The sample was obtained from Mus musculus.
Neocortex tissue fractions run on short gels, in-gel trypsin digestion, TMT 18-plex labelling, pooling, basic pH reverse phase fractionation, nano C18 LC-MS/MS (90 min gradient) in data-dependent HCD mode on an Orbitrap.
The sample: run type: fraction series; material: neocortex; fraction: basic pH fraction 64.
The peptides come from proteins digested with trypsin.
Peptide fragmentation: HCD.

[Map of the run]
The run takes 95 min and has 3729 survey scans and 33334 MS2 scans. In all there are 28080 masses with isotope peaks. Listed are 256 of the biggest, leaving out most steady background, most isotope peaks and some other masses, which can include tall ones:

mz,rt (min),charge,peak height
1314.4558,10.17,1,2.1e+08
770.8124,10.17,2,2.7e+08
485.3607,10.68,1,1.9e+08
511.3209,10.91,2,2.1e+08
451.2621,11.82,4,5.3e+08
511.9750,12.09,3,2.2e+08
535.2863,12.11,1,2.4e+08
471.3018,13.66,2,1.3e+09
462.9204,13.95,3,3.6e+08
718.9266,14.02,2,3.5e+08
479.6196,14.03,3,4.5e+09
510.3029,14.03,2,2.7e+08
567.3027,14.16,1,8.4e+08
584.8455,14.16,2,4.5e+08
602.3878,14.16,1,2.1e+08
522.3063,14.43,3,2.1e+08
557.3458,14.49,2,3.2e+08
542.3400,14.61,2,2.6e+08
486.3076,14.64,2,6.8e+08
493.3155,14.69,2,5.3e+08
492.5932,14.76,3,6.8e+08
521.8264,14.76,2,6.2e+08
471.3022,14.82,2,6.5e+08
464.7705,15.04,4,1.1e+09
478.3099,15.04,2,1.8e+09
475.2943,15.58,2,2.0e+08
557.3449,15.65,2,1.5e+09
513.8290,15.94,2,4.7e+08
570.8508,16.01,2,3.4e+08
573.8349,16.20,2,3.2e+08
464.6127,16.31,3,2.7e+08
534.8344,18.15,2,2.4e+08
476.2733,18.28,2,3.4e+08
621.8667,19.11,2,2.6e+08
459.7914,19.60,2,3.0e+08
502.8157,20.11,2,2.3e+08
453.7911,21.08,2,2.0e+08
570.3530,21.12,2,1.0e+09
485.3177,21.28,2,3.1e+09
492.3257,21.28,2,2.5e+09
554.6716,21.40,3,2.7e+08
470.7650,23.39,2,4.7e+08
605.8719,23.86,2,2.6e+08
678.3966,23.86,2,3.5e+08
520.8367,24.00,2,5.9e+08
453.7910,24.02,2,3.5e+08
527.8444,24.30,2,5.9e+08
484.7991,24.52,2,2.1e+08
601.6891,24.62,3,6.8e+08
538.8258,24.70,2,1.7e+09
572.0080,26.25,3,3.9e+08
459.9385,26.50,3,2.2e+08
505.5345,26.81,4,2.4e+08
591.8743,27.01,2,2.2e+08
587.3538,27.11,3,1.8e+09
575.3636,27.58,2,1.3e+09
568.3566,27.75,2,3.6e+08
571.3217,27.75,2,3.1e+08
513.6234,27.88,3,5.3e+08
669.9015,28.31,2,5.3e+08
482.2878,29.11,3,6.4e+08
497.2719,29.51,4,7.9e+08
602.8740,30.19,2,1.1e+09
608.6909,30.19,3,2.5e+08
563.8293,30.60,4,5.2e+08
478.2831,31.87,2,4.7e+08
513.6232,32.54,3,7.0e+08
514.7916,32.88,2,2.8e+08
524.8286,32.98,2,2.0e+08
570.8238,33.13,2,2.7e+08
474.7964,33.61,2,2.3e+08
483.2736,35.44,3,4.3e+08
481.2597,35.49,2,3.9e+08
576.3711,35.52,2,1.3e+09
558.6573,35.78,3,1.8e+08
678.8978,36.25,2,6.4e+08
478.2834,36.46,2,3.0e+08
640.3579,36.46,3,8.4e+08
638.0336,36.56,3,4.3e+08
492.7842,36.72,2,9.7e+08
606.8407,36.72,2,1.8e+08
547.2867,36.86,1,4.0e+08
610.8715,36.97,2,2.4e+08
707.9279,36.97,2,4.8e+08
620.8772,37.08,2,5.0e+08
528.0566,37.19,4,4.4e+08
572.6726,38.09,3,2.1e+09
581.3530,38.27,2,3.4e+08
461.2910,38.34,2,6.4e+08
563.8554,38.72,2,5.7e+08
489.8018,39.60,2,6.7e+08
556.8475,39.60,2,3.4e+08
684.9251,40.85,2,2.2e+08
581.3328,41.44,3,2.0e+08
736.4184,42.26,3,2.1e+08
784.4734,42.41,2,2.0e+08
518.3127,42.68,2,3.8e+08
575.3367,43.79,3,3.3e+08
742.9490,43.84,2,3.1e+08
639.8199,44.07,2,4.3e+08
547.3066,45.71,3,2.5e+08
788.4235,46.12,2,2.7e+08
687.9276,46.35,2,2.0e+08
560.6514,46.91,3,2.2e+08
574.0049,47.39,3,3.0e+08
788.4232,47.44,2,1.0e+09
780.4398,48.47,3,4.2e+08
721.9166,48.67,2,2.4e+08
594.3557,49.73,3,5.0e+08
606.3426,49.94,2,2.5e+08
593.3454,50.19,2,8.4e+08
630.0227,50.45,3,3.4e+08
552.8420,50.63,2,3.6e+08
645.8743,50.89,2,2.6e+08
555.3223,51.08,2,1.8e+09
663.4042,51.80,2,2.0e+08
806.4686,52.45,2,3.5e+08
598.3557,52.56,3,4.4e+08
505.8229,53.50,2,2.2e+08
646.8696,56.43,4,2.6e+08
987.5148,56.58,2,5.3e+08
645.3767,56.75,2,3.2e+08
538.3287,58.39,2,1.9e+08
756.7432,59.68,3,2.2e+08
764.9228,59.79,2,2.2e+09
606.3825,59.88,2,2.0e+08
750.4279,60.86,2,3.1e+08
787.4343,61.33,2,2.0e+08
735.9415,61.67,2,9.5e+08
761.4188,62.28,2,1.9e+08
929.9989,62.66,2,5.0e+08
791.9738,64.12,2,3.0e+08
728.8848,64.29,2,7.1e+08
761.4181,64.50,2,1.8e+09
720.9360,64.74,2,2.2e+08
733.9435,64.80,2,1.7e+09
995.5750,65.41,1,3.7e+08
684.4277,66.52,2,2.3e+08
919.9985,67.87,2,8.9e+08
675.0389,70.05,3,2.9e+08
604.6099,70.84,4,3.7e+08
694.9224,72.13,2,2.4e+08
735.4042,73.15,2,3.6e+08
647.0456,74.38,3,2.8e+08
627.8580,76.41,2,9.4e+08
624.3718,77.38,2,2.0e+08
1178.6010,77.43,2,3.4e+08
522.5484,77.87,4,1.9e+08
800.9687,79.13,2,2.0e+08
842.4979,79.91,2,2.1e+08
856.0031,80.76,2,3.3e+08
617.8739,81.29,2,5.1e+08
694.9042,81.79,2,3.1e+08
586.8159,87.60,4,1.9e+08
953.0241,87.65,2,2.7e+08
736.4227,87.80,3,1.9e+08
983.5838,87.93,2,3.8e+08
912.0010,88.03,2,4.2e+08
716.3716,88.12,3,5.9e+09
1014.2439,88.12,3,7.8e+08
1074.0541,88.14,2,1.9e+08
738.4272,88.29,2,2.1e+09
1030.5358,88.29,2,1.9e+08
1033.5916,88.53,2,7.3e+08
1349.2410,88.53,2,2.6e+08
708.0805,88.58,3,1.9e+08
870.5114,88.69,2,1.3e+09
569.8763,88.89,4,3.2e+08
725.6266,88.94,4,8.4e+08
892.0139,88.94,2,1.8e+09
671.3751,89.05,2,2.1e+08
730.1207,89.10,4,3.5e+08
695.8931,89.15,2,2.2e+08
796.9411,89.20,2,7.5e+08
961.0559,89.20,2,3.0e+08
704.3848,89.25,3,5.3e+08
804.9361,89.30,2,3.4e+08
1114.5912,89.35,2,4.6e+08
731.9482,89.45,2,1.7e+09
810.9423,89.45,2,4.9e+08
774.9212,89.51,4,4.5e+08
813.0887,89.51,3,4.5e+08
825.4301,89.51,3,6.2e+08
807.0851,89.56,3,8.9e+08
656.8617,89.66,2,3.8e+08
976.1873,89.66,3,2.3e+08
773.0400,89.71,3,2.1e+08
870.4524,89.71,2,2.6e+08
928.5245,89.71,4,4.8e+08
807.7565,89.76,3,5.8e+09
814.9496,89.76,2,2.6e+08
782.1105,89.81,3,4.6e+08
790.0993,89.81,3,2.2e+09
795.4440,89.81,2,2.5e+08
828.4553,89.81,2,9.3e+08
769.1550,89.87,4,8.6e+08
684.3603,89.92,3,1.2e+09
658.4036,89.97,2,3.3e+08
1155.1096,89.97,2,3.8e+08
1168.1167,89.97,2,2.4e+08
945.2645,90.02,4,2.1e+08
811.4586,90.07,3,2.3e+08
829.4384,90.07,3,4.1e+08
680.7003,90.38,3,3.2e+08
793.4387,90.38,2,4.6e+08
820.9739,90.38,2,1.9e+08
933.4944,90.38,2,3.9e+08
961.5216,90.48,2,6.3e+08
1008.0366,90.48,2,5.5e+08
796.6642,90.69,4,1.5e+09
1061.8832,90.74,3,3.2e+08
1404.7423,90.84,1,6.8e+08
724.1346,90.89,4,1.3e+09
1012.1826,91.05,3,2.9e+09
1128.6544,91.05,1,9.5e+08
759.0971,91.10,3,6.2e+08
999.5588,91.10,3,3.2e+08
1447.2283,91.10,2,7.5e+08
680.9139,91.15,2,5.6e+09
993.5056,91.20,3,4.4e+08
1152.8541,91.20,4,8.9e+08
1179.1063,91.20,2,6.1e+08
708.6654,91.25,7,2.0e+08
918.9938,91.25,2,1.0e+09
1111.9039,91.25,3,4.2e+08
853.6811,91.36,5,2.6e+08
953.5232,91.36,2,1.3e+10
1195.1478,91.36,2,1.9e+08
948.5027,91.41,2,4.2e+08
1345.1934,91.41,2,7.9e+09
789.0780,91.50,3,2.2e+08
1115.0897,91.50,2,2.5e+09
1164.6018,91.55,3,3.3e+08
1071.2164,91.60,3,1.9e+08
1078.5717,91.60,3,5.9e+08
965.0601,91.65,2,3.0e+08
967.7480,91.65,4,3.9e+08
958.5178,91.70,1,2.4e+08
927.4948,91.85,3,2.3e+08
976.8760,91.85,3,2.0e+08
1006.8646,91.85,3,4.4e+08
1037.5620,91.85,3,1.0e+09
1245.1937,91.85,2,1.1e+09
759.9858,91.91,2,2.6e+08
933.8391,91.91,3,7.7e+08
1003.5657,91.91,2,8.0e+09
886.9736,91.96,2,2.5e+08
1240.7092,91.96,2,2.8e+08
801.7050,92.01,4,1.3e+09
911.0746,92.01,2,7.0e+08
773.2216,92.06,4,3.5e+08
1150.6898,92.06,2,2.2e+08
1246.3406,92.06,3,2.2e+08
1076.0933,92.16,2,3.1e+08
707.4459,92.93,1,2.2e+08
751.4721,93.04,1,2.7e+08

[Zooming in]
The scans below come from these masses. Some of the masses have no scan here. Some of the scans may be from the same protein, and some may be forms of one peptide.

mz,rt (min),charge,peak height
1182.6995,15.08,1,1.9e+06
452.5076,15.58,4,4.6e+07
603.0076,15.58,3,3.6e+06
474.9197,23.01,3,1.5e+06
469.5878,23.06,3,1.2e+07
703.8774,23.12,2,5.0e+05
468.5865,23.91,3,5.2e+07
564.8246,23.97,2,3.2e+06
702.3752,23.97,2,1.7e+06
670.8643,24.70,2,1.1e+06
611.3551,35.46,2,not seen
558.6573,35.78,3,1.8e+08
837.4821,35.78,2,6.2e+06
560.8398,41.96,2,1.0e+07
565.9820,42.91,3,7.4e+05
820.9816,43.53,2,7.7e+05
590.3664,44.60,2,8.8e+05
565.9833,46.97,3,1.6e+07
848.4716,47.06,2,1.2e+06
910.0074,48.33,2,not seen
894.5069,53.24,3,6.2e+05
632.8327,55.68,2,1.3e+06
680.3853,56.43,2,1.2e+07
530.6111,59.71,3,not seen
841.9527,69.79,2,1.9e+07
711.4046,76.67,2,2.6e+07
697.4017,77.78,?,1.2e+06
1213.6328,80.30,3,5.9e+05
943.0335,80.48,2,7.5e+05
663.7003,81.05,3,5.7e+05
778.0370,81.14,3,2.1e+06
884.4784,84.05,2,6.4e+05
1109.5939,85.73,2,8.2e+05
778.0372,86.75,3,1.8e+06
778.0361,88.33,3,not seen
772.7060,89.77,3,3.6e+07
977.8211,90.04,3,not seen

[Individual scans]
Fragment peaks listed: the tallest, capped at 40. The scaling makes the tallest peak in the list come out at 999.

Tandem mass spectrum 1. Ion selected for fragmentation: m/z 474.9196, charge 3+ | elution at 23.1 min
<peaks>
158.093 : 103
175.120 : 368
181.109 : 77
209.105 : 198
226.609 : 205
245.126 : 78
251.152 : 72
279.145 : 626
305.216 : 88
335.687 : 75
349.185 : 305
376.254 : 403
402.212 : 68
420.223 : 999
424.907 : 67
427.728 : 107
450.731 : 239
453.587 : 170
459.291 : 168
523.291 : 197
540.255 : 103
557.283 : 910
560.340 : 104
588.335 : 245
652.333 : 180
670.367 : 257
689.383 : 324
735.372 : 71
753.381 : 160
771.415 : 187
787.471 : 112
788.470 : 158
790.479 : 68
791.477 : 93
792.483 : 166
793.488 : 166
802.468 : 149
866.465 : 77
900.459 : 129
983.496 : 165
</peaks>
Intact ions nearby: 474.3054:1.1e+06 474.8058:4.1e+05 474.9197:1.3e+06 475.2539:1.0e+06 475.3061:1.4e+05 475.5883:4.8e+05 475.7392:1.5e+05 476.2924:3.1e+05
Peak assignments: y1-NH3 (158.09), y1 (175.12), internal HA-CO (181.11), internal HA (209.11), y2-NH3 (245.13), internal LH (251.15), y5(2+) (279.15), whole tag (305.22), y6(2+) (335.69), y3 (349.19), b1 (376.25), y4-H2O (402.21), y4 (420.22), y8(2+) (450.73), parent-CH4SO(3+) (453.59), b2-CH4SO (459.29), b2 (523.29), y5-NH3 (540.26), y5 (557.28), b3-CH4SO (588.34), b3 (652.33), y6 (670.37), b4-CH4SO (689.38), b4-H2O (735.37), b4 (753.38), y7 (771.42), b5-CH4SO (802.47), b5 (866.47), y8 (900.46), y9-CH4SO (983.50)
Proposed peptide: (+304.21)-AM(+15.99)ETLHASSR [99%]

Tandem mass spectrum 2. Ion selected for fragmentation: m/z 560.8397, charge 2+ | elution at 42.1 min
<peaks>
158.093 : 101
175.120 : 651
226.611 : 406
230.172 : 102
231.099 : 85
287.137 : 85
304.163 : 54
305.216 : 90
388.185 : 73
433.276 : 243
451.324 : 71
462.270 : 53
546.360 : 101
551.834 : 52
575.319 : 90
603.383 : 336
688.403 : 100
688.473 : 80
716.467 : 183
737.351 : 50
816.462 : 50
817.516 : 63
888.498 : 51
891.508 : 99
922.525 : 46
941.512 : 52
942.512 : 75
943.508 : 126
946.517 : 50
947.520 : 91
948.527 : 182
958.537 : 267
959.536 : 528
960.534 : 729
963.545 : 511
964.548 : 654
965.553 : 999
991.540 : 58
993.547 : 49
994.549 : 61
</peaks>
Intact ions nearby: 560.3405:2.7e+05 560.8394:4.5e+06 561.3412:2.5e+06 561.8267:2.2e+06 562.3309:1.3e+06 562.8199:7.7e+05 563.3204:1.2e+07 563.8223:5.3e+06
Peak assignments: y1-NH3 (158.09), y1 (175.12), y2-NH3 (287.14), y2 (304.16), whole tag (305.22), y3-NH3 (388.19), b1 (433.28), b2 (546.36), parent-H2O(2+) (551.83), y5 (575.32), b3 (603.38), y6 (688.40), a4 (688.47), b4 (716.47), b5 (817.52)
Proposed peptide: (+304.21)-QLGLTER [99%]

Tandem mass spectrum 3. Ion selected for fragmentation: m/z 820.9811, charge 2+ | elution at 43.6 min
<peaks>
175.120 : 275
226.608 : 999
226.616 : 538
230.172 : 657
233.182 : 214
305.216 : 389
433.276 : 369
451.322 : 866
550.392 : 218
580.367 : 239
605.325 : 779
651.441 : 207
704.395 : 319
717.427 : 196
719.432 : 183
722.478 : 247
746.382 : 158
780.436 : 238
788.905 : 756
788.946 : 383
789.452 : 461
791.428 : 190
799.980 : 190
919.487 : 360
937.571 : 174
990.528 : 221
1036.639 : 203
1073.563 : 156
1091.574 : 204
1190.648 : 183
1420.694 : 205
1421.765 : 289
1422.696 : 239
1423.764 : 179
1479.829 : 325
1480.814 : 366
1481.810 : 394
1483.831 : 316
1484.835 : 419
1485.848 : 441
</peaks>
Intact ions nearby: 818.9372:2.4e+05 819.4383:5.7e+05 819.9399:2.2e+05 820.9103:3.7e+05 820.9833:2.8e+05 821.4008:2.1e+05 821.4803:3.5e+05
Peak assignments: whole tag (305.22), b1 (433.28), y1 (451.32), y2 (550.39), b3 (605.33), y3 (651.44), b4 (704.40), y4 (722.48), b5 (791.43), b6 (919.49), y6 (937.57), b7 (990.53), y7 (1036.64), b8-H2O (1073.56), b8 (1091.57), b9 (1190.65)
Proposed peptide: (+304.21)-QGDVSQATVK(+304.21) [99%]

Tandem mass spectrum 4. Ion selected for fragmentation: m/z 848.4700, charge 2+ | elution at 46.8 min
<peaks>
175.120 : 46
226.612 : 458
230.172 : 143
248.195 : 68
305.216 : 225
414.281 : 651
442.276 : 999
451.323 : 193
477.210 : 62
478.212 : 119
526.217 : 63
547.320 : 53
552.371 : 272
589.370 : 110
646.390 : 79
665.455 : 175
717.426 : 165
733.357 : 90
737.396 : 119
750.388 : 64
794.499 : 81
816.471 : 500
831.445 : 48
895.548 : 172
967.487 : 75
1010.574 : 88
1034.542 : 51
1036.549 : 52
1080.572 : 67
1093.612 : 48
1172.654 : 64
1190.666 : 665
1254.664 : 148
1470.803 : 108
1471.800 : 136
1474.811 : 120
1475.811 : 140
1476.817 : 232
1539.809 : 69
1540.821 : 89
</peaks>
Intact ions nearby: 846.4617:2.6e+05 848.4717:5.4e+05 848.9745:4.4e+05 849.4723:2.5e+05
Peak assignments: whole tag (305.22), a1 (414.28), b1 (442.28), y1 (451.32), y2 (552.37), y3 (665.46), b4-CH4SO (737.40), y4 (794.50), parent-CH4SO(2+) (816.47), y5 (895.55), b6-CH4SO (967.49), y6 (1010.57), b7-CH4SO (1080.57), y7-CH4SO (1093.61), y8-CH4SO (1190.67), y8 (1254.66)
Proposed peptide: (+304.21)-HPM(+15.99)DTEITK(+304.21) [99%]

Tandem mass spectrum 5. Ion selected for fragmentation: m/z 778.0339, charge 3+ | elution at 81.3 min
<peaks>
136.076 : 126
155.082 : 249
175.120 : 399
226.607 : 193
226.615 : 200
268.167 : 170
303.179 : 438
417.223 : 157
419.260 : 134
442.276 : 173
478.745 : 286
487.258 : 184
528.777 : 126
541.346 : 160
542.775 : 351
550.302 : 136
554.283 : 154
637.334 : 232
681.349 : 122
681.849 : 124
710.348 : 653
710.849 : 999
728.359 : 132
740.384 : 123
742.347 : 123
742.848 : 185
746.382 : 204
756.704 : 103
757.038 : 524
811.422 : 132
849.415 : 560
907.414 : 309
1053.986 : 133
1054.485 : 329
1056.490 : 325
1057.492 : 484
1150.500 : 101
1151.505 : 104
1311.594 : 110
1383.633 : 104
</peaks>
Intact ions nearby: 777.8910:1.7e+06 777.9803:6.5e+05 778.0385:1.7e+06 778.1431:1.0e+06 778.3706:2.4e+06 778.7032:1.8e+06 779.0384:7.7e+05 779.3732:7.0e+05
Peak assignments: y1 (175.12), y2 (303.18), b1 (419.26), b2 (550.30), b3 (637.33), b9(2+) (681.35), b9(2+) 13C (681.85), y11-CH4SO(2+) (710.35), y11-CH4SO(2+) 13C (710.85), y11(2+) (742.35), y11(2+) 13C (742.85), parent-CH4SO(3+) (756.70), b5 (849.42), y7-CH4SO (907.41), y9-CH4SO (1150.50), y9-CH4SO 13C (1151.51)
Proposed peptide: (+304.21)-NMSPDLRQDFNM(+15.99)MEQR [55%]; (+304.21)-NMSPDLRQDFNMM(+15.99)EQR [35%]

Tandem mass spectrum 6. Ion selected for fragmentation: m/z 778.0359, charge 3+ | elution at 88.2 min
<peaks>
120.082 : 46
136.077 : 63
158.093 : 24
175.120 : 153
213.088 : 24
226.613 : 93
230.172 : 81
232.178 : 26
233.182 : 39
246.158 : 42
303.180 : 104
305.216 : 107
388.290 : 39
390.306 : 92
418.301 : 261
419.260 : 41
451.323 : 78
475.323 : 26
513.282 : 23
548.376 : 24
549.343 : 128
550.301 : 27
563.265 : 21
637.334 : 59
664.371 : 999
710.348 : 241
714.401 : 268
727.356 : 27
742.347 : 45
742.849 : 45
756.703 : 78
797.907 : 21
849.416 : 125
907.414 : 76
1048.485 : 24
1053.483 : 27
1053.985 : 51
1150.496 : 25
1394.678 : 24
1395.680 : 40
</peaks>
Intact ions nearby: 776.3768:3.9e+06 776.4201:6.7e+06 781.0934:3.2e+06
Peak assignments: immonium F (120.08), y1-NH3 (158.09), y1 (175.12), y2 (303.18), whole tag (305.22), b1 (419.26), b2 (550.30), y4 (563.27), b3 (637.33), y11-CH4SO(2+) (710.35), y11(2+) (742.35), y11(2+) 13C (742.85), parent-CH4SO(3+) (756.70), b5 (849.42), y7-CH4SO (907.41), y9-CH4SO (1150.50)
Proposed peptide: (+304.21)-NMSPDLRQDFNM(+15.99)MEQR [85%]

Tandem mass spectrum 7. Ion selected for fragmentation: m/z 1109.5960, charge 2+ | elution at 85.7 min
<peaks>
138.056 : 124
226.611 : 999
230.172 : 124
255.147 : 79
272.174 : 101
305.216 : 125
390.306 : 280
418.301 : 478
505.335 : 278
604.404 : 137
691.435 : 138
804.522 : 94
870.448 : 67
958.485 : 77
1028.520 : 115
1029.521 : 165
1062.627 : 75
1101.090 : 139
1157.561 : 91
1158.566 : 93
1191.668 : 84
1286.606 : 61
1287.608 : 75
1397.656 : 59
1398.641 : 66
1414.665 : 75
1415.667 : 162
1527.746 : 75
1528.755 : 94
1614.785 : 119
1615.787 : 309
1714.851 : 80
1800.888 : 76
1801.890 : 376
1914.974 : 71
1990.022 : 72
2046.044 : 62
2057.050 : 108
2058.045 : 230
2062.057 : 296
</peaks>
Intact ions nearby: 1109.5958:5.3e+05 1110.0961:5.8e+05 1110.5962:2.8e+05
Peak assignments: y2-NH3 (255.15), y2 (272.17), whole tag (305.22), a1 (390.31), b1 (418.30), b2 (505.34), b3 (604.40), b4 (691.44), b5 (804.52), y9 (870.45), y11 (1028.52), parent-NH3(2+) (1101.09), y12 (1157.56), y12 13C (1158.57), y13 (1286.61), y13 13C (1287.61), y14 (1414.67), y15 (1527.75), y15 13C (1528.76), y16 (1614.79), y18 (1800.89)
Proposed peptide: (+304.21)-ISVSLQEEASGGPQTASPR [99%]

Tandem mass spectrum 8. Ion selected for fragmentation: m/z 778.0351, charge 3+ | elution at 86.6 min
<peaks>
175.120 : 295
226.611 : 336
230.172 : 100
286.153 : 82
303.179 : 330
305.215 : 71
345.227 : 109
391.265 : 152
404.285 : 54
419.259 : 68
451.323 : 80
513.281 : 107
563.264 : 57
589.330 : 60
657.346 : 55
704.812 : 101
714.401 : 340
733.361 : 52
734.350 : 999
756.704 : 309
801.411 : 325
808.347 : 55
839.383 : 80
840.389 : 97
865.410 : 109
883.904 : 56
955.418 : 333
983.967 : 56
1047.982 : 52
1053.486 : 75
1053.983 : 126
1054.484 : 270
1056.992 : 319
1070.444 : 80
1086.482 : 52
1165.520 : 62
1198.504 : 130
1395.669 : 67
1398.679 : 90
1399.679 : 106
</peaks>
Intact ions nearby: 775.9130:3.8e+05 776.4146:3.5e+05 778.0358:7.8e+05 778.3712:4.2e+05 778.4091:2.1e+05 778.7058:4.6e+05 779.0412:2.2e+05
The same precursor as scan 6, but 2 min earlier. A modification may sit on another residue here, which would move the fragments between the two sites. Shared peaks include that scan's b1, y1, y2 and y4.
Peak assignments: y1 (175.12), y2-NH3 (286.15), y2 (303.18), whole tag (305.22), a1 (391.27), b1 (419.26), internal DLRQ (513.28), y4 (563.26), b3-CH4SO (589.33), b4-NH3 (733.36), y11(2+) (734.35), parent-CH4SO(3+) (756.70), b5-CH4SO (801.41), y6 (808.35), y13(2+) (840.39), b5 (865.41), y14(2+) (883.90), y7 (955.42), y8 (1070.44), y9 (1198.50)
Proposed peptide: (+304.21)-NM(+15.99)SPDLRQDFNMMEQR [99%]

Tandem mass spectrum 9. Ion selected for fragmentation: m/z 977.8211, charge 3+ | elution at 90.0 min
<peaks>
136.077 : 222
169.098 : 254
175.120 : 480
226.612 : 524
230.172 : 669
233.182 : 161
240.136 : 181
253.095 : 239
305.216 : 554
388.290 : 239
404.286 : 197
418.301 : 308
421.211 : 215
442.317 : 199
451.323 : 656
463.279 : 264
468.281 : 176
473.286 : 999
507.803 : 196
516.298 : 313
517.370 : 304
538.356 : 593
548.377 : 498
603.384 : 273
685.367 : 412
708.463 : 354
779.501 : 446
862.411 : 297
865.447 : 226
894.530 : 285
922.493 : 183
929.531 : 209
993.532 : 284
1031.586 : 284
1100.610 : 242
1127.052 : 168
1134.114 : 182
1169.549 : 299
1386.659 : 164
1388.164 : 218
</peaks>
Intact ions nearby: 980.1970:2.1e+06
Peak assignments: immonium Y (136.08), y1 (175.12), whole tag (305.22), b1 (468.28), y5 (473.29), y7 (685.37), y11 (1169.55)
Proposed peptide: (+304.21)-YPDRWIVPGGGMEPEEEPDGAAVR [60%]

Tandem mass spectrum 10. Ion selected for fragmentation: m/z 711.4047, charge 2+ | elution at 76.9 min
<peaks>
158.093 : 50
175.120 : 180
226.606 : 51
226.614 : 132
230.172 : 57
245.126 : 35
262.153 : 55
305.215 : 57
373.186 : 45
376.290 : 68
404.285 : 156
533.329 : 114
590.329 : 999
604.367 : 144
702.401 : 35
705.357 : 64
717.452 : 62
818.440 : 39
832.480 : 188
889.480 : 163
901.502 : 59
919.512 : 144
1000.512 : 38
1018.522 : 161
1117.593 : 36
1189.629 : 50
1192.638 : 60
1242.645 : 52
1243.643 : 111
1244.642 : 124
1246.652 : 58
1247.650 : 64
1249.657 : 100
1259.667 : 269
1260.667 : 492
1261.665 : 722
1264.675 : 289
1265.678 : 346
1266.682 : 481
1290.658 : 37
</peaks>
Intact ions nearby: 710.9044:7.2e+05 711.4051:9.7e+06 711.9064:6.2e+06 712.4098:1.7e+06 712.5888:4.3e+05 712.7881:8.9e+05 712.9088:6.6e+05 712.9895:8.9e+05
Peak assignments: y1-NH3 (158.09), y1 (175.12), y2-NH3 (245.13), y2 (262.15), whole tag (305.22), y3-NH3 (373.19), a1 (376.29), b1 (404.29), b2 (533.33), y5 (590.33), b3 (604.37), parent-H2O(2+) (702.40), y6 (705.36), b4 (717.45), y7 (818.44), b5 (832.48), y8 (889.48), b6-H2O (901.50), b6 (919.51), y9-H2O (1000.51), y9 (1018.52)
Proposed peptide: (+304.21)-VEALDSLQSR [99%]

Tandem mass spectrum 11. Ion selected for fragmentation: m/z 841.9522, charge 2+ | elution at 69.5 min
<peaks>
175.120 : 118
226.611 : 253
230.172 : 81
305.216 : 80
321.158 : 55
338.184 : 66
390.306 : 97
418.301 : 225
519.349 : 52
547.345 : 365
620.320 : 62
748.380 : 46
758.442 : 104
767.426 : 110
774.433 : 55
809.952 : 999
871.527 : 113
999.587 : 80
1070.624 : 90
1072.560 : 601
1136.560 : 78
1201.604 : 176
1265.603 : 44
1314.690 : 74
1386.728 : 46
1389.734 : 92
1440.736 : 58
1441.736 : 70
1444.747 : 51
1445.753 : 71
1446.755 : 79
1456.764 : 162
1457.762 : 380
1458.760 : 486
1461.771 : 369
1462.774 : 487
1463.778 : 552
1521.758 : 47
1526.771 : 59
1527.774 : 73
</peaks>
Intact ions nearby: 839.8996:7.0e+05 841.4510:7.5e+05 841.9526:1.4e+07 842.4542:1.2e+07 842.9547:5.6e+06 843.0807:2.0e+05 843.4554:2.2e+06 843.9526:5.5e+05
Peak assignments: y1 (175.12), whole tag (305.22), y2-NH3 (321.16), y2 (338.18), a1 (390.31), b1 (418.30), a2 (519.35), b2 (547.35), y5-CH4SO (620.32), y6-CH4SO (748.38), b4 (758.44), parent-CH4SO(2+) (809.95), b5 (871.53), b6 (999.59), b7 (1070.62), y9-CH4SO (1072.56), y9 (1136.56), y10-CH4SO (1201.60), y10 (1265.60)
Proposed peptide: (+304.21)-LEPNLQAQM(+15.99)YR [99%]

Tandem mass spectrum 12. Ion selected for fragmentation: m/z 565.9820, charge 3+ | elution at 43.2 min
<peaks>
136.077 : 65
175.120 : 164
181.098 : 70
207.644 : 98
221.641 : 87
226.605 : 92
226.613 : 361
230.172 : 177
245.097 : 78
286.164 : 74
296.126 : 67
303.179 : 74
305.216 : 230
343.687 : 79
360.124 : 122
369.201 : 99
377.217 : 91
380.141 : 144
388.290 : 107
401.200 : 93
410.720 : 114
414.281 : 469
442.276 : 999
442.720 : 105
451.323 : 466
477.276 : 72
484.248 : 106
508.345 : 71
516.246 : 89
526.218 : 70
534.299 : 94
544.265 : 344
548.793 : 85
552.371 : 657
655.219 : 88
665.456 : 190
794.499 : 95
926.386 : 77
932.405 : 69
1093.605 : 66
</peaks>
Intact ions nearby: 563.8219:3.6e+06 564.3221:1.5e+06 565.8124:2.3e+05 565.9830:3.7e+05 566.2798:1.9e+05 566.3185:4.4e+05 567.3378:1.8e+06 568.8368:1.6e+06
The same neutral mass as scan 4, at another charge, but 4 min earlier. Shared peaks include that scan's b1, y1, y2, y3 and y4.
Peak assignments: b1(2+) (221.64), internal PM(+15.99) (245.10), whole tag (305.22), b3(2+) (343.69), internal PM(+15.99)D (360.12), b4(2+) (401.20), a1 (414.28), b1 (442.28), b5-H2O(2+) (442.72), y1 (451.32), b6(2+) (516.25), y2 (552.37), y3 (665.46), y4 (794.50)
Proposed peptide: (+304.21)-HPM(+15.99)DTEITK(+304.21) [99%]

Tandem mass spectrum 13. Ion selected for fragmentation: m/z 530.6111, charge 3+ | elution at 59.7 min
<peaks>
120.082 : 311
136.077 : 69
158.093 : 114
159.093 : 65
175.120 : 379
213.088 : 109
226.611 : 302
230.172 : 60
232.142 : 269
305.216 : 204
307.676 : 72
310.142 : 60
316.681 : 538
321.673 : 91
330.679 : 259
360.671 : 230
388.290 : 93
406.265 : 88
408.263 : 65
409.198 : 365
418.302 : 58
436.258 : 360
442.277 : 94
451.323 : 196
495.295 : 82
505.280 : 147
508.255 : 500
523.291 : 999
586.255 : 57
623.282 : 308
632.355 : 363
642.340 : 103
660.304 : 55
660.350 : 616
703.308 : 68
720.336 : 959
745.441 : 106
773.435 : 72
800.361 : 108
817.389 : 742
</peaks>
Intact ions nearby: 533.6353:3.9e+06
Peak assignments: immonium F (120.08), y1-NH3 (158.09), y1 (175.12), internal PD (213.09), y2 (232.14), whole tag (305.22), internal PPD (310.14), b3-H2O(2+) (321.67), b3(2+) (330.68), y6(2+) (360.67), a1 (408.26), y7(2+) (409.20), b1 (436.26), a2 (495.30), b2-H2O (505.28), y4 (508.26), b2 (523.29), internal PPDFE (586.26), y5 (623.28), a3 (632.36), b3-H2O (642.34), b3 (660.35), y6-NH3 (703.31), y6 (720.34), a4 (745.44), b4 (773.44), y7-NH3 (800.36), y7 (817.39)
Proposed peptide: (+304.21)-MSHLPPDFEGR [99%]

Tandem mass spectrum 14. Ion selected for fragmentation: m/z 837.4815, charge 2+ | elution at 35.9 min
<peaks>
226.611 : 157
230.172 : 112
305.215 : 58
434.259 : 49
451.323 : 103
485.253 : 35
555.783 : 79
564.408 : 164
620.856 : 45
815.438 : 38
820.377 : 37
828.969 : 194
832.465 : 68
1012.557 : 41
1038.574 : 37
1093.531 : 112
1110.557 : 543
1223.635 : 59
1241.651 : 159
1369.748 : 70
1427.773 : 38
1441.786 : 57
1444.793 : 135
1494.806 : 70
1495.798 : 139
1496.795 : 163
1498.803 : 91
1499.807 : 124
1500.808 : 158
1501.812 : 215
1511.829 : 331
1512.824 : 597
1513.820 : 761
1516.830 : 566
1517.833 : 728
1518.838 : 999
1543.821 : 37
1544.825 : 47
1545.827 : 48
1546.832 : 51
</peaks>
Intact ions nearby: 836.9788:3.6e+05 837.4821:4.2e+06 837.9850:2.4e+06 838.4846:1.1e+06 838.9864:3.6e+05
Peak assignments: whole tag (305.22), b1 (434.26), y1 (451.32), b6(2+) (555.78), y2 (564.41), y7(2+) (620.86), b4-NH3 (815.44), parent-NH3(2+) (828.97), b4 (832.47), b6-NH3 (1093.53), b6 (1110.56), b7 (1223.64)
Proposed peptide: (+304.21)-EQNRYDLK(+304.21) [99%]

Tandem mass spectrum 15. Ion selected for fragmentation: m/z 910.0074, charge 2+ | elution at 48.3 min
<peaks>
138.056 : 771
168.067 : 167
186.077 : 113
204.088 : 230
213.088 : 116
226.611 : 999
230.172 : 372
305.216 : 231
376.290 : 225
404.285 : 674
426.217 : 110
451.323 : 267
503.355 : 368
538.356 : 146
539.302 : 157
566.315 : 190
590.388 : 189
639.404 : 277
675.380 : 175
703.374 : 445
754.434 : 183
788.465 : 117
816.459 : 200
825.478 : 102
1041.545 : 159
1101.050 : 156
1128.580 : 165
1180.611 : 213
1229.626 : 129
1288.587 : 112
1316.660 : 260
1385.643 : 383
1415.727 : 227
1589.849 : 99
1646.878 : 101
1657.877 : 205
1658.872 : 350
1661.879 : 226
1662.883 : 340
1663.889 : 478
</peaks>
Peak assignments: whole tag (305.22), a1 (376.29), b1 (404.29), y1 (451.32), b2 (503.36), y2 (538.36), b3 (590.39), y3 (639.40), y4 (754.43), y7 (1041.55), y8 (1128.58), b9 (1180.61), y9 (1229.63), y10 (1316.66), y11 (1415.73)
Proposed peptide: (+304.21)-VVSTSGTEDTSK(+304.21) [99%]

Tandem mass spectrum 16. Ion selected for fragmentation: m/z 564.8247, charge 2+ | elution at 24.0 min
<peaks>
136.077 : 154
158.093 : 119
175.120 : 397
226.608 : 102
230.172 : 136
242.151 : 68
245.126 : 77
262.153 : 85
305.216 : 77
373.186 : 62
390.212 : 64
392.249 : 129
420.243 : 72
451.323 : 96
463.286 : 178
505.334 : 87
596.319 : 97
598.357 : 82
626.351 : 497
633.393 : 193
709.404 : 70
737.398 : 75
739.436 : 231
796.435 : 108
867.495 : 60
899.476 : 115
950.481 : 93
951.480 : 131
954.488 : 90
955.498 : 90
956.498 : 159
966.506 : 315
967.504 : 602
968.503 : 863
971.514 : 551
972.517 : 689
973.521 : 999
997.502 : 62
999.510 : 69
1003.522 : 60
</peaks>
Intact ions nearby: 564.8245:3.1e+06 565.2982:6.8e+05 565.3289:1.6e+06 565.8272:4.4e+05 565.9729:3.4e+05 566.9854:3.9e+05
Peak assignments: immonium Y (136.08), y1-NH3 (158.09), y1 (175.12), y2-NH3 (245.13), y2 (262.15), whole tag (305.22), y3-NH3 (373.19), y3 (390.21), b1 (392.25), b2 (463.29), a3 (598.36), b3 (626.35), y6 (737.40), b4 (739.44), b5 (867.50)
Proposed peptide: (+304.21)-SAYIQSR [99%]

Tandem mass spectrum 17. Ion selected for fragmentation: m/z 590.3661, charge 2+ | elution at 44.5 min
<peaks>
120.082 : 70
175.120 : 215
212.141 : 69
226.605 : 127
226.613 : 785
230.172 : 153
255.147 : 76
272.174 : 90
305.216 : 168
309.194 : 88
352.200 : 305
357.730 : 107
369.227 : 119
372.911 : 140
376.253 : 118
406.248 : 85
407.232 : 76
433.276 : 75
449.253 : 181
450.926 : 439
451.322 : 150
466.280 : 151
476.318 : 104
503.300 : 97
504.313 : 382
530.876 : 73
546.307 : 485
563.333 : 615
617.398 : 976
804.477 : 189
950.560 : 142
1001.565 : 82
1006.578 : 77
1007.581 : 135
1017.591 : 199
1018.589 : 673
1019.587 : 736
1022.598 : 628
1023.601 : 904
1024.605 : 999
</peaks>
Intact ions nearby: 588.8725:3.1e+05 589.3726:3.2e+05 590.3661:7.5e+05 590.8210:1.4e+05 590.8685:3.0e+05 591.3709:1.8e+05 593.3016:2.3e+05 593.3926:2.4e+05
Peak assignments: y1 (175.12), y2-NH3 (255.15), y2 (272.17), whole tag (305.22), y3-NH3 (352.20), y3 (369.23), b1 (376.25), b2 (433.28), y4-NH3 (449.25), y4 (466.28), a3 (476.32), b3 (504.31), y5-NH3 (546.31), y5 (563.33), b4 (617.40), y8 (804.48)
Proposed peptide: (+304.21)-AGALPPPPR [99%]

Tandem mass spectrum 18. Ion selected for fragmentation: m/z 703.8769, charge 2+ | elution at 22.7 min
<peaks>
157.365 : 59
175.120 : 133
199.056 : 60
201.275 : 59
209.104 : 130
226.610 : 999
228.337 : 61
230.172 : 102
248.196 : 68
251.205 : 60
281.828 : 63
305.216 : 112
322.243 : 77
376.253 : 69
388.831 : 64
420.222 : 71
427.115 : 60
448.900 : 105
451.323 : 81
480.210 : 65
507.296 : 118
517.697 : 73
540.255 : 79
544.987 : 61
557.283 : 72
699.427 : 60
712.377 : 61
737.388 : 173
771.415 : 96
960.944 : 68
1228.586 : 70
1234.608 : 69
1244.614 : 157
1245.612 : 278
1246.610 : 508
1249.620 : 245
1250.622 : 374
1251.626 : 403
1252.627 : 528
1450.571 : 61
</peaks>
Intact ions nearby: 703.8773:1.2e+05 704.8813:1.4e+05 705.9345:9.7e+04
Against scan 1, this peptide measures about 16.00 Da lighter. The peaks in common include that scan's b1, y1, y4, y5 and y7. Moved by the same mass: that scan's b2 to 507.30, b4 to 737.39.
Peak assignments: y1 (175.12), whole tag (305.22), b1 (376.25), y4 (420.22), b2 (507.30), y5-NH3 (540.26), y5 (557.28), b4 (737.39), y7 (771.42)
Proposed peptide: (+304.21)-AMETLHASSR [90%]

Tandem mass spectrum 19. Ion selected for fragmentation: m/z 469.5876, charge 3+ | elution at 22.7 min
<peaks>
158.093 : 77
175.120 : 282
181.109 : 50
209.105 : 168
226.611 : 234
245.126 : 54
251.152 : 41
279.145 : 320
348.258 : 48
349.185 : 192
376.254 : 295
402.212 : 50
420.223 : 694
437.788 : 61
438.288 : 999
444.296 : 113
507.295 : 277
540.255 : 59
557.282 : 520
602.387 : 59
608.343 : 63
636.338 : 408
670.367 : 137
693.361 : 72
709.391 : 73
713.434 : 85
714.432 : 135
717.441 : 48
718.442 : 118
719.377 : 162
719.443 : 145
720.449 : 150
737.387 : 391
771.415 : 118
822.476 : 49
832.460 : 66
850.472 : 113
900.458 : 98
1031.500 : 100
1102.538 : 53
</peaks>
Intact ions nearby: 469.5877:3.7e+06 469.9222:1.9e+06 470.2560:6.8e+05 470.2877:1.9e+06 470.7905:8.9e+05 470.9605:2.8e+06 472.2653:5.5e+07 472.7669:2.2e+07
The same neutral mass as scan 18, at another charge and at about the same time. Recurring here: that scan's b1, b2, b4, y1, y4, y5 and y7.
Peak assignments: y1-NH3 (158.09), y1 (175.12), internal HA-CO (181.11), internal HA (209.11), y2-NH3 (245.13), internal LH (251.15), y5(2+) (279.15), a1 (348.26), y3 (349.19), b1 (376.25), y4-H2O (402.21), y4 (420.22), b2 (507.30), y5-NH3 (540.26), y5 (557.28), a3 (608.34), b3 (636.34), y6 (670.37), a4 (709.39), b4-H2O (719.38), b4 (737.39), y7 (771.42), a5 (822.48), b5-H2O (832.46), b5 (850.47), y8 (900.46), y9 (1031.50)
Proposed peptide: (+304.21)-AMETLHASSR [99%]

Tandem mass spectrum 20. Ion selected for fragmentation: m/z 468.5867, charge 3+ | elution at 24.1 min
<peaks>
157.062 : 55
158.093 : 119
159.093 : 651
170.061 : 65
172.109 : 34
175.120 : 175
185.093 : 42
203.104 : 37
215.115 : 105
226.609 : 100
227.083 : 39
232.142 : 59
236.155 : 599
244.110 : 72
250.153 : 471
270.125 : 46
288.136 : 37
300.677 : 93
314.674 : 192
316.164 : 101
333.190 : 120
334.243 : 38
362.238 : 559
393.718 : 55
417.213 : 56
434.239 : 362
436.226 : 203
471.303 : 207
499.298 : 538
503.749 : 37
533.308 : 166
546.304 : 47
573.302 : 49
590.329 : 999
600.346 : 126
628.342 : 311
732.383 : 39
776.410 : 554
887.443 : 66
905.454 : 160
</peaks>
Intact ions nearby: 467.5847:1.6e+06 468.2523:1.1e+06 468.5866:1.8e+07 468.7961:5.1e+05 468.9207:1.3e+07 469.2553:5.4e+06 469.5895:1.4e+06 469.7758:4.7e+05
Peak assignments: y1-NH3 (158.09), immonium W (159.09), y1 (175.12), internal TT-H2O (185.09), internal TT (203.10), y2-NH3 (215.12), y2 (232.14), internal WG (244.11), b2(2+) (250.15), b3(2+) (314.67), y3-NH3 (316.16), y3 (333.19), a1 (334.24), b1 (362.24), y4-NH3 (417.21), y4 (434.24), b5(2+) (436.23), a2 (471.30), b2 (499.30), y5 (533.31), y6-NH3 (573.30), y6 (590.33), a3 (600.35), b3 (628.34), y7 (776.41), y8-H2O (887.44), y8 (905.45)
Proposed peptide: (+304.21)-GHEWGVTTGR [99%]

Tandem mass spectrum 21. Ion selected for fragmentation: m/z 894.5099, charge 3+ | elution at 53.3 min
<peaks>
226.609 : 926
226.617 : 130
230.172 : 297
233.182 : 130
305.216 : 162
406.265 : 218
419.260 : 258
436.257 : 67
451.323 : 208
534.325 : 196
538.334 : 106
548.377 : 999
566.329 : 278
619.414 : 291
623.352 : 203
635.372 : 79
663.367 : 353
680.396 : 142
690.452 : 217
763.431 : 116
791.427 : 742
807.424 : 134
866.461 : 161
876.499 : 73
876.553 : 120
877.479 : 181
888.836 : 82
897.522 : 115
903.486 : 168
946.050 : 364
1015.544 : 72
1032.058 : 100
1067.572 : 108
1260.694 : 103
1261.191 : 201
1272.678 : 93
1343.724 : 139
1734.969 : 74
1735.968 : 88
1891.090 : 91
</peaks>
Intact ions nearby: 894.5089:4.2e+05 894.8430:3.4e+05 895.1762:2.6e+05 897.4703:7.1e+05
Peak assignments: whole tag (305.22), b1 (406.27), y1 (451.32), b2 (534.33), y2 (548.38), y3 (619.41), a3 (635.37), b3 (663.37), y4 (690.45), a4 (763.43), b4 (791.43), y6 (876.55), parent-NH3(3+) (888.84), y12(2+) (897.52), b11(2+) (903.49), y13(2+) (946.05), b14(2+) (1032.06), b15(2+) (1067.57), y13 (1891.09)
Proposed peptide: (+304.21)-TQEQPPGSK(+304.21)EDSVAAPK(+304.21) [99%]

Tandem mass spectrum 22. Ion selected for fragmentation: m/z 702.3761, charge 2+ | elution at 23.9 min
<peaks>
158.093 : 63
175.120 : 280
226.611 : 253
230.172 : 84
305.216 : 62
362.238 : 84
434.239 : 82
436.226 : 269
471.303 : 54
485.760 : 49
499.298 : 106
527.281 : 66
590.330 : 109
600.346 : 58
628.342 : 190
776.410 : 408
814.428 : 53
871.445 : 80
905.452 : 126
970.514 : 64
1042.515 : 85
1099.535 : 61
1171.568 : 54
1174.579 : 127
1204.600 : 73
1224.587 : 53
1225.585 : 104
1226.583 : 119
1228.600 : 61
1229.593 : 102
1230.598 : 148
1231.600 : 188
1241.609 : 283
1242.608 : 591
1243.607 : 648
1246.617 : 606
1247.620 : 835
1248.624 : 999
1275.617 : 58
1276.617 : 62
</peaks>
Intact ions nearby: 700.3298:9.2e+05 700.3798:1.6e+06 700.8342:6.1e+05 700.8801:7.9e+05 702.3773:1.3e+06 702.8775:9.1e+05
The same neutral mass as scan 20, at another charge and at about the same time. Recurring here: scan 20's b2, b3, b5(2+), y1, y4, y6, y7 and y8.
Peak assignments: y1-NH3 (158.09), y1 (175.12), whole tag (305.22), b1 (362.24), y4 (434.24), b5(2+) (436.23), a2 (471.30), b6(2+) (485.76), b2 (499.30), b7-H2O(2+) (527.28), y6 (590.33), a3 (600.35), b3 (628.34), y7 (776.41), b4 (814.43), b5 (871.45), y8 (905.45), b6 (970.51), y9 (1042.52)
Proposed peptide: (+304.21)-GHEWGVTTGR [99%]

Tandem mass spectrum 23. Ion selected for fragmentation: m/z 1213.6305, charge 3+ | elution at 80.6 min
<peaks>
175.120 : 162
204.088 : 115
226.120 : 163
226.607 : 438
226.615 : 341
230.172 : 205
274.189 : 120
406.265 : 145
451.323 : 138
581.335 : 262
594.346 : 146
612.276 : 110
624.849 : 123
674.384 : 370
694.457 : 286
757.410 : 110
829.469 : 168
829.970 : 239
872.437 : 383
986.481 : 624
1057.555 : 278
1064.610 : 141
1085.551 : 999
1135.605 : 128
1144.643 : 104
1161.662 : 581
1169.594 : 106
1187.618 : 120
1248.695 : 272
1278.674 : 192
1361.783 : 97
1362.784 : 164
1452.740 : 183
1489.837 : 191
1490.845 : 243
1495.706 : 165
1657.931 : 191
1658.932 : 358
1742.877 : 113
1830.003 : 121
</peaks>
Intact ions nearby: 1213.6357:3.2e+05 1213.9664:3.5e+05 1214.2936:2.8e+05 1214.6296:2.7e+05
Peak assignments: y1 (175.12), internal PQ (226.12), b1 (406.27), y8(2+) (581.34), b3 (594.35), internal PQSQGN (612.28), y9(2+) (624.85), y3 (694.46), b4 (757.41), y14(2+) (829.47), y14(2+) 13C (829.97), b5 (872.44), b6 (986.48), a7 (1057.56), y7 (1064.61), b7 (1085.55), y8-NH3 (1144.64), y8 (1161.66), y9 (1248.70), y10 (1361.78), y12 (1489.84), y12 13C (1490.85), y14 (1657.93), y14 13C (1658.93)
Proposed peptide: (+304.21)-TSTYDNVPTSPQSQGNPAGALSPPASDSK(+304.21)R [90%]

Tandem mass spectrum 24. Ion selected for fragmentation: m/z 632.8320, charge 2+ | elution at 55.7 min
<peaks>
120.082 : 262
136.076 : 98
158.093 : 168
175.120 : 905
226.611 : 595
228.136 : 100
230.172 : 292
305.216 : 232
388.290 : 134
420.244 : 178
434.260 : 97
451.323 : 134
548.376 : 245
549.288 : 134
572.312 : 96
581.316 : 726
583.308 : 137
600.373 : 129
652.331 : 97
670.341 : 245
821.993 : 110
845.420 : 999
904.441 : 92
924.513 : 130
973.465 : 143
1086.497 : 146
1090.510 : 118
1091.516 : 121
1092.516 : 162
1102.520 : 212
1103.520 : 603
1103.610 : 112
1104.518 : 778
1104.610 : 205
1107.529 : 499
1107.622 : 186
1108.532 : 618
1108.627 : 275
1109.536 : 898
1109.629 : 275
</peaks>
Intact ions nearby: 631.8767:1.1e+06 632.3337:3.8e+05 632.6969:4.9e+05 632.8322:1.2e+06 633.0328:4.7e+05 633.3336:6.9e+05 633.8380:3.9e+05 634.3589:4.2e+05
Peak assignments: immonium F (120.08), immonium Y (136.08), y1-NH3 (158.09), y1 (175.12), whole tag (305.22), b1 (420.24), b2 (583.31), b3-H2O (652.33), b3 (670.34), y7 (845.42), b5 (904.44), b6-H2O (973.47)
Proposed peptide: (+304.21)-DYSFSSVR [99%]

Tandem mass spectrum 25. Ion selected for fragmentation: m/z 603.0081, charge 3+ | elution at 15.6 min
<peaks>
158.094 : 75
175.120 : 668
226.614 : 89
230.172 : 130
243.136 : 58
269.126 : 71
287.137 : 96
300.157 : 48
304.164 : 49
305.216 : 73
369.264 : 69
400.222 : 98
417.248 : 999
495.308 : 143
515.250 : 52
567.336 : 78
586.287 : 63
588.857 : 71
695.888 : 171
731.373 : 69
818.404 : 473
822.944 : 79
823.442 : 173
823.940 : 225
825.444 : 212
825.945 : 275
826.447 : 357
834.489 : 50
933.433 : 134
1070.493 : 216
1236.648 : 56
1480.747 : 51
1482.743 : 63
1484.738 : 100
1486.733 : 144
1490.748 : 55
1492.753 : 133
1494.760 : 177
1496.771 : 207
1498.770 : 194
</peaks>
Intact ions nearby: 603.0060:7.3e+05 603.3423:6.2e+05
Peak assignments: y1-NH3 (158.09), y1 (175.12), internal LE (243.14), y2-NH3 (287.14), internal ADL (300.16), y2 (304.16), whole tag (305.22), b1(2+) (369.26), y3-NH3 (400.22), y3 (417.25), b3(2+) (495.31), y4-NH3 (515.25), b5(2+) (567.34), y5-NH3 (586.29), b8(2+) (695.89), y7 (731.37), y8 (818.40), y9 (933.43), y10 (1070.49)
Proposed peptide: (+304.21)-K(+304.21)HDSGAADLER [99%]

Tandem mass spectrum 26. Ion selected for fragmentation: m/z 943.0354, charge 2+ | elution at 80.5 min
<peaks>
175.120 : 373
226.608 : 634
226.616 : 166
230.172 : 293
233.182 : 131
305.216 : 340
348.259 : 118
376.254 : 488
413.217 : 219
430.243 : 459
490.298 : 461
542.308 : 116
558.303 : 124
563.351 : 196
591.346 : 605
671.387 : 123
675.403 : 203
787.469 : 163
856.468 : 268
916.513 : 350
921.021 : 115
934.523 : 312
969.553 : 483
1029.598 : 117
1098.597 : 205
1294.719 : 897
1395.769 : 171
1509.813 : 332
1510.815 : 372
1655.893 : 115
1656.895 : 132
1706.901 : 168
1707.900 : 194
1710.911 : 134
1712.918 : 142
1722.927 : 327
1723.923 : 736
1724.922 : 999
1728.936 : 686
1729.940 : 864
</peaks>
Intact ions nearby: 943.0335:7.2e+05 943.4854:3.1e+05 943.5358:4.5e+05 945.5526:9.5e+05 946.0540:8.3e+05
Peak assignments: y1 (175.12), whole tag (305.22), a1 (348.26), b1 (376.25), y4-NH3 (413.22), y4 (430.24), b2 (490.30), y5 (558.30), a3 (563.35), b3 (591.35), y6 (671.39), b5 (787.47), y8 (856.47), b6 (916.51), parent-NH3(2+) (934.52), y9 (969.55), b7 (1029.60), y10 (1098.60), y12 (1294.72), y13 (1395.77), y14 (1509.81), y14 13C (1510.82)
Proposed peptide: (+304.21)-ANTPVEIGQLQPASR [99%]

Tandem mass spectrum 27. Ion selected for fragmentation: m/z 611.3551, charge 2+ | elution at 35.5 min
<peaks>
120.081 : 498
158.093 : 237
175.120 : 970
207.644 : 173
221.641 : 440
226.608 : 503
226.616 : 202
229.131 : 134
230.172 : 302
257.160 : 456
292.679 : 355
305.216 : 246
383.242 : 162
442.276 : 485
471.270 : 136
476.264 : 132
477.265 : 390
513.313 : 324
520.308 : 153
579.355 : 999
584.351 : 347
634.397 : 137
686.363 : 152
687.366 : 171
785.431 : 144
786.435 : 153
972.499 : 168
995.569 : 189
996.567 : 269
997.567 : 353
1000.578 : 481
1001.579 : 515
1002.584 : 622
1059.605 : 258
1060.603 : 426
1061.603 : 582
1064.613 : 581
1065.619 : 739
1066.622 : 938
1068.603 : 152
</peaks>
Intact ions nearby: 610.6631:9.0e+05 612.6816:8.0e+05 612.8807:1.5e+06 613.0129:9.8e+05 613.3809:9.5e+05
Peak assignments: y1-NH3 (158.09), y1 (175.12), whole tag (305.22), parent-CH4SO(2+) (579.36)
Proposed peptide: (+304.21)-GISQM(+15.99)PLR [60%]; (+304.21)-VMVEGVGAR [10%]

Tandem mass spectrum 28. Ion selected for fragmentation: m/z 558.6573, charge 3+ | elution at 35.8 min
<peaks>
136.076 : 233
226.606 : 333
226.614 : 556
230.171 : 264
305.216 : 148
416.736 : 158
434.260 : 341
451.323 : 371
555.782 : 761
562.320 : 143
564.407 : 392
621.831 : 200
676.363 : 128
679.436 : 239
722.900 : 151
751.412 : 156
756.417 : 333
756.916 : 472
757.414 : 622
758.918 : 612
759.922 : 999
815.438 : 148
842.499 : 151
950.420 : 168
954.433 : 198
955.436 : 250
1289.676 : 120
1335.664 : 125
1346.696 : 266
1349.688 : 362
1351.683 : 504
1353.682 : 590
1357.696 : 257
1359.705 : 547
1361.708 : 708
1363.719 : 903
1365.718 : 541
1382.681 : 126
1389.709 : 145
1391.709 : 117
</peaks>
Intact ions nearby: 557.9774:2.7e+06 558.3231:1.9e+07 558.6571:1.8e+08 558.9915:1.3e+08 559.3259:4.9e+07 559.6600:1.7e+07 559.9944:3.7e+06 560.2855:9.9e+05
Same neutral mass as scan 14, in a different charge state and at about the same time. Shared peaks include that scan's b1, b6(2+), y1 and y2.
Peak assignments: immonium Y (136.08), whole tag (305.22), b4(2+) (416.74), b1 (434.26), y1 (451.32), b6(2+) (555.78), b2 (562.32), y2 (564.41), b3 (676.36), y3 (679.44), b4-NH3 (815.44), y4 (842.50)
Proposed peptide: (+304.21)-EQNRYDLK(+304.21) [99%]

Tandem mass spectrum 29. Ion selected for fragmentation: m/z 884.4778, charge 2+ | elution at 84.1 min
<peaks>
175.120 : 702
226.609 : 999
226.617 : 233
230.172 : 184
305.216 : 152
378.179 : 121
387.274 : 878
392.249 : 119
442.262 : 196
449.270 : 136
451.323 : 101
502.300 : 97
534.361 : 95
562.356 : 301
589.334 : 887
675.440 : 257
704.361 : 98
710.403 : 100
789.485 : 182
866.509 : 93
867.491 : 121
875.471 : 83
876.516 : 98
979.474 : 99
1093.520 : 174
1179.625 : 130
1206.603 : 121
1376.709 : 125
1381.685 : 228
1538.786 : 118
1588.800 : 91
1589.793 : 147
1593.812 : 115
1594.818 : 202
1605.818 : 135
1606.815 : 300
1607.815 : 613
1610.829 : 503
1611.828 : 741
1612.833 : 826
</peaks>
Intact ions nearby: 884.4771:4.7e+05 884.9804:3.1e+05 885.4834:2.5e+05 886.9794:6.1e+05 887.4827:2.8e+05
Peak assignments: y1 (175.12), whole tag (305.22), y3 (387.27), b1 (392.25), b2 (449.27), y4 (502.30), a3 (534.36), b3 (562.36), y5 (589.33), b4 (675.44), y6 (704.36), b5 (789.49), parent-H2O(2+) (875.47), b6 (876.52), y9 (979.47), y10 (1093.52), b9 (1179.63), y11 (1206.60), y13 (1376.71), b11 (1381.69)
Proposed peptide: (+304.21)-SGLLNSTSDSDLVR [99%]

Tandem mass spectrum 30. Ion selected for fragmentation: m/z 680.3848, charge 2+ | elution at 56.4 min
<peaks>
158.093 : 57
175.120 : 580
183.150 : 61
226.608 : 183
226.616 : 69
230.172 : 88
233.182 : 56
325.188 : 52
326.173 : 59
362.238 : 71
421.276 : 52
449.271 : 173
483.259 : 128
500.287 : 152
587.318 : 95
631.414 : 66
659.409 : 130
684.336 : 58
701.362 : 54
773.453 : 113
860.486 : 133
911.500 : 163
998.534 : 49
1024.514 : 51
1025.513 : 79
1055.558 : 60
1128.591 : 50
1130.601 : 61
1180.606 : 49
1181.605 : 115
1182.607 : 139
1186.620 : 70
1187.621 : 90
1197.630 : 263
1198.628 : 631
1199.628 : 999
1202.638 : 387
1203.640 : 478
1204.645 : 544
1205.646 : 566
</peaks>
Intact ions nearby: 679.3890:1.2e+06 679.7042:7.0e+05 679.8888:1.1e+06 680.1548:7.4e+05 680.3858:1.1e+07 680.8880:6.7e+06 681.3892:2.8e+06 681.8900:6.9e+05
Peak assignments: y1-NH3 (158.09), y1 (175.12), internal PLN (325.19), internal PLD (326.17), b1 (362.24), a2 (421.28), b2 (449.27), y4-NH3 (483.26), y4 (500.29), y5 (587.32), a4 (631.41), b4 (659.41), y6-NH3 (684.34), y6 (701.36), b5 (773.45), b6 (860.49), y8 (911.50), y9 (998.53)
Proposed peptide: (+304.21)-GSPLNSPLDR [99%]

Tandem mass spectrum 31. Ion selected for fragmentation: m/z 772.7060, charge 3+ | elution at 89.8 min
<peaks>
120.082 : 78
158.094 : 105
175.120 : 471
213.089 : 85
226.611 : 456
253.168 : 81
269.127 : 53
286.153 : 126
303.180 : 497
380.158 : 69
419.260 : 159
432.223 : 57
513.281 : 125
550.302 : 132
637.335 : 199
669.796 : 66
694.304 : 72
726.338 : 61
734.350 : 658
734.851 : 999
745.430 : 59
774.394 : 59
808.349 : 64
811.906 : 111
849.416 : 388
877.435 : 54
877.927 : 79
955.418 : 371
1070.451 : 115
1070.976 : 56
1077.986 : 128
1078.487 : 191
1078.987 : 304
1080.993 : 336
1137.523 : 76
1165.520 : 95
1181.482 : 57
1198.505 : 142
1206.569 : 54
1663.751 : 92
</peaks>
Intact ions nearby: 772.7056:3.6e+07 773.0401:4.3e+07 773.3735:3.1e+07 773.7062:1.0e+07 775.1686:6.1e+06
Against scan 8, the neutral mass is about 15.99 Da lighter. The peaks in common include that scan's b1, y1, y2, y6, y7, y8, y9 and y11(2+). Moved by the same mass: scan 8's b5 to 849.42.
Peak assignments: immonium F (120.08), y1-NH3 (158.09), y1 (175.12), internal PD (213.09), y2-NH3 (286.15), y2 (303.18), b1 (419.26), y3 (432.22), internal DLRQ (513.28), b2 (550.30), b3 (637.34), y5 (694.30), y11(2+) (734.35), y11(2+) 13C (734.85), y6 (808.35), b11(2+) (811.91), b5 (849.42), y7 (955.42), y8 (1070.45), y9-NH3 (1181.48), y9 (1198.51)
Proposed peptide: (+304.21)-NMSPDLRQDFNMMEQR [99%]

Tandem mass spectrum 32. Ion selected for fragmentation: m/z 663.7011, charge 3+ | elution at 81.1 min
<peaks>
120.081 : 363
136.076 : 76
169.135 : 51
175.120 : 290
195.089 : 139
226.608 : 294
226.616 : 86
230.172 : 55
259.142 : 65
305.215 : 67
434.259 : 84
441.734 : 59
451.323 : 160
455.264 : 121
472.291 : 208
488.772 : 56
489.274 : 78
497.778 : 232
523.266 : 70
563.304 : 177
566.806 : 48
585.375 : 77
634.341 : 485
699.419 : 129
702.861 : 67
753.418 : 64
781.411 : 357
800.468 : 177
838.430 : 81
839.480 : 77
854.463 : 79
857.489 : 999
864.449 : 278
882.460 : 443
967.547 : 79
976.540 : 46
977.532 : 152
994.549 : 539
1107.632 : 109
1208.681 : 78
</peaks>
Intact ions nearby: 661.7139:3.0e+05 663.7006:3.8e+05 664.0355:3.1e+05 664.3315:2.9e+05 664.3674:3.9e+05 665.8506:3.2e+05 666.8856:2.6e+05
Peak assignments: immonium F (120.08), y1 (175.12), internal HG (195.09), y2-NH3 (259.14), whole tag (305.22), b1 (434.26), y4-NH3 (455.26), y4 (472.29), y9-H2O(2+) (488.77), y9(2+) (497.78), b2 (563.30), b7(2+) (566.81), y5 (585.38), b3 (634.34), y6 (699.42), b10(2+) (702.86), a4 (753.42), b4 (781.41), y7 (800.47), y8-H2O (839.48), a5 (854.46), y8 (857.49), b5-H2O (864.45), b5 (882.46), y9-H2O (976.54), b6-H2O (977.53), y9 (994.55), y10 (1107.63), y11 (1208.68)
Proposed peptide: (+304.21)-EEAFTIHGTNLPVTR [99%]

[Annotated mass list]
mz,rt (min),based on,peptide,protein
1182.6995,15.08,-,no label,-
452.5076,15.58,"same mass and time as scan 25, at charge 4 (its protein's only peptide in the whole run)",(+304.21)-K(+304.21)HDSGAADLER,Hypk (rests on one peptide)
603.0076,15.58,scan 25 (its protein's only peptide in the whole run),(+304.21)-K(+304.21)HDSGAADLER,Hypk (rests on one peptide)
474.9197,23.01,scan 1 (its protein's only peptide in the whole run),(+304.21)-AM(+15.99)ETLHASSR,Gabbr2 (rests on one peptide)
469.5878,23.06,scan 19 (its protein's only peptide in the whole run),(+304.21)-AMETLHASSR,Gabbr2 (rests on one peptide)
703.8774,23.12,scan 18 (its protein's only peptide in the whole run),(+304.21)-AMETLHASSR,Gabbr2 (rests on one peptide)
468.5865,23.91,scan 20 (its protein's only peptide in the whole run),(+304.21)-GHEWGVTTGR,Adss1 (rests on one peptide)
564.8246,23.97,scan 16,(+304.21)-SAYIQSR,Astn2
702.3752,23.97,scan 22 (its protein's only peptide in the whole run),(+304.21)-GHEWGVTTGR,Adss1 (rests on one peptide)
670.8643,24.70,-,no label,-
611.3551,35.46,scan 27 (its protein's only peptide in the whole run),(+304.21)-GISQM(+15.99)PLR (uncertain),"Atic, if the peptide is right (rests on one peptide)"
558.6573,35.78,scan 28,(+304.21)-EQNRYDLK(+304.21),Add3 (or a close relative)
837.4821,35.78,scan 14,(+304.21)-EQNRYDLK(+304.21),Add3 (or a close relative)
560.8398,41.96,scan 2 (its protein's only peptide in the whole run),(+304.21)-QLGLTER,Ephb3 (rests on one peptide)
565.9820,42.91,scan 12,(+304.21)-HPM(+15.99)DTEITK(+304.21),Ap2a2
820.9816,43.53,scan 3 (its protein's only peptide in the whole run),(+304.21)-QGDVSQATVK(+304.21),Fyco1 (rests on one peptide)
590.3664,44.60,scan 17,(+304.21)-AGALPPPPR,Kcnh2
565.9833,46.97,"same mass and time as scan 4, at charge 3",(+304.21)-HPM(+15.99)DTEITK(+304.21),Ap2a2
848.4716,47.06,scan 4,(+304.21)-HPM(+15.99)DTEITK(+304.21),Ap2a2
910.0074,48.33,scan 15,(+304.21)-VVSTSGTEDTSK(+304.21),Pnpla6
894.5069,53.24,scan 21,(+304.21)-TQEQPPGSK(+304.21)EDSVAAPK(+304.21),Arhgap23
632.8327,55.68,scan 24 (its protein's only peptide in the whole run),(+304.21)-DYSFSSVR,Ttc5 (rests on one peptide)
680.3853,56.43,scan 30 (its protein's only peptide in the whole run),(+304.21)-GSPLNSPLDR,Elfn2 (rests on one peptide)
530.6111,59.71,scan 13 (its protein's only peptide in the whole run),(+304.21)-MSHLPPDFEGR,Vps28 (rests on one peptide)
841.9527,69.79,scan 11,(+304.21)-LEPNLQAQM(+15.99)YR,Ap2a2
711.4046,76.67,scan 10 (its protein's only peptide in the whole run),(+304.21)-VEALDSLQSR,Mfn2 (rests on one peptide)
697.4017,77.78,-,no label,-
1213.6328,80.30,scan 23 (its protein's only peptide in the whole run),(+304.21)-TSTYDNVPTSPQSQGNPAGALSPPASDSK(+304.21)R,Arhgap25 (rests on one peptide)
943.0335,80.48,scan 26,(+304.21)-ANTPVEIGQLQPASR,Astn2
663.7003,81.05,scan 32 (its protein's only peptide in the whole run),(+304.21)-EEAFTIHGTNLPVTR,Lama2 (rests on one peptide)
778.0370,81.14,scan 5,(+304.21)-NMSPDLRQDFNM(+15.99)MEQR (site uncertain),Add3 (or a close relative)
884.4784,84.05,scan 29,(+304.21)-SGLLNSTSDSDLVR,Kcnh2
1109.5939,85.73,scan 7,(+304.21)-ISVSLQEEASGGPQTASPR,Pnpla6
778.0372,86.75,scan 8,(+304.21)-NM(+15.99)SPDLRQDFNMMEQR,Add3 (or a close relative)
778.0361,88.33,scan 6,(+304.21)-NMSPDLRQDFNM(+15.99)MEQR,Add3 (or a close relative)
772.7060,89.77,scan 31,(+304.21)-NMSPDLRQDFNMMEQR,Add3 (or a close relative)
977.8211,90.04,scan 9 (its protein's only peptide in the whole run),(+304.21)-YPDRWIVPGGGMEPEEEPDGAAVR (uncertain),"Nudt10, if the peptide is right (rests on one peptide)"

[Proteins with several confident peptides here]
- Scans 4, 11 and 12: 2 peptides of AP-2 complex subunit alpha-2 (Ap2a2, P17427). These scans cover residues 858-866 and 906-916 of its 938 residues.
- Scans 5, 6, 8, 14, 28 and 31: 2 peptides of Isoform 1 of Gamma-adducin (Add3, Q9QYB5-2). These scans cover residues 40-55 and 510-517 of its 674 residues. Each could also come from a close relative.
- Scans 7 and 15: 2 peptides of Patatin-like phospholipase domain-containing protein 6 (Pnpla6, Q3TRM4). These scans cover residues 354-365 and 430-448 of its 1355 residues.
- Scans 16 and 26: 2 peptides of Astrotactin-2 (Astn2, Q80Z10). These scans cover residues 373-387 and 1296-1302 of its 1352 residues.
- Scans 17 and 29: 2 peptides of Voltage-gated inwardly rectifying potassium channel KCNH2 (Kcnh2, O35219). These scans cover residues 295-303 and 315-328 of its 1162 residues.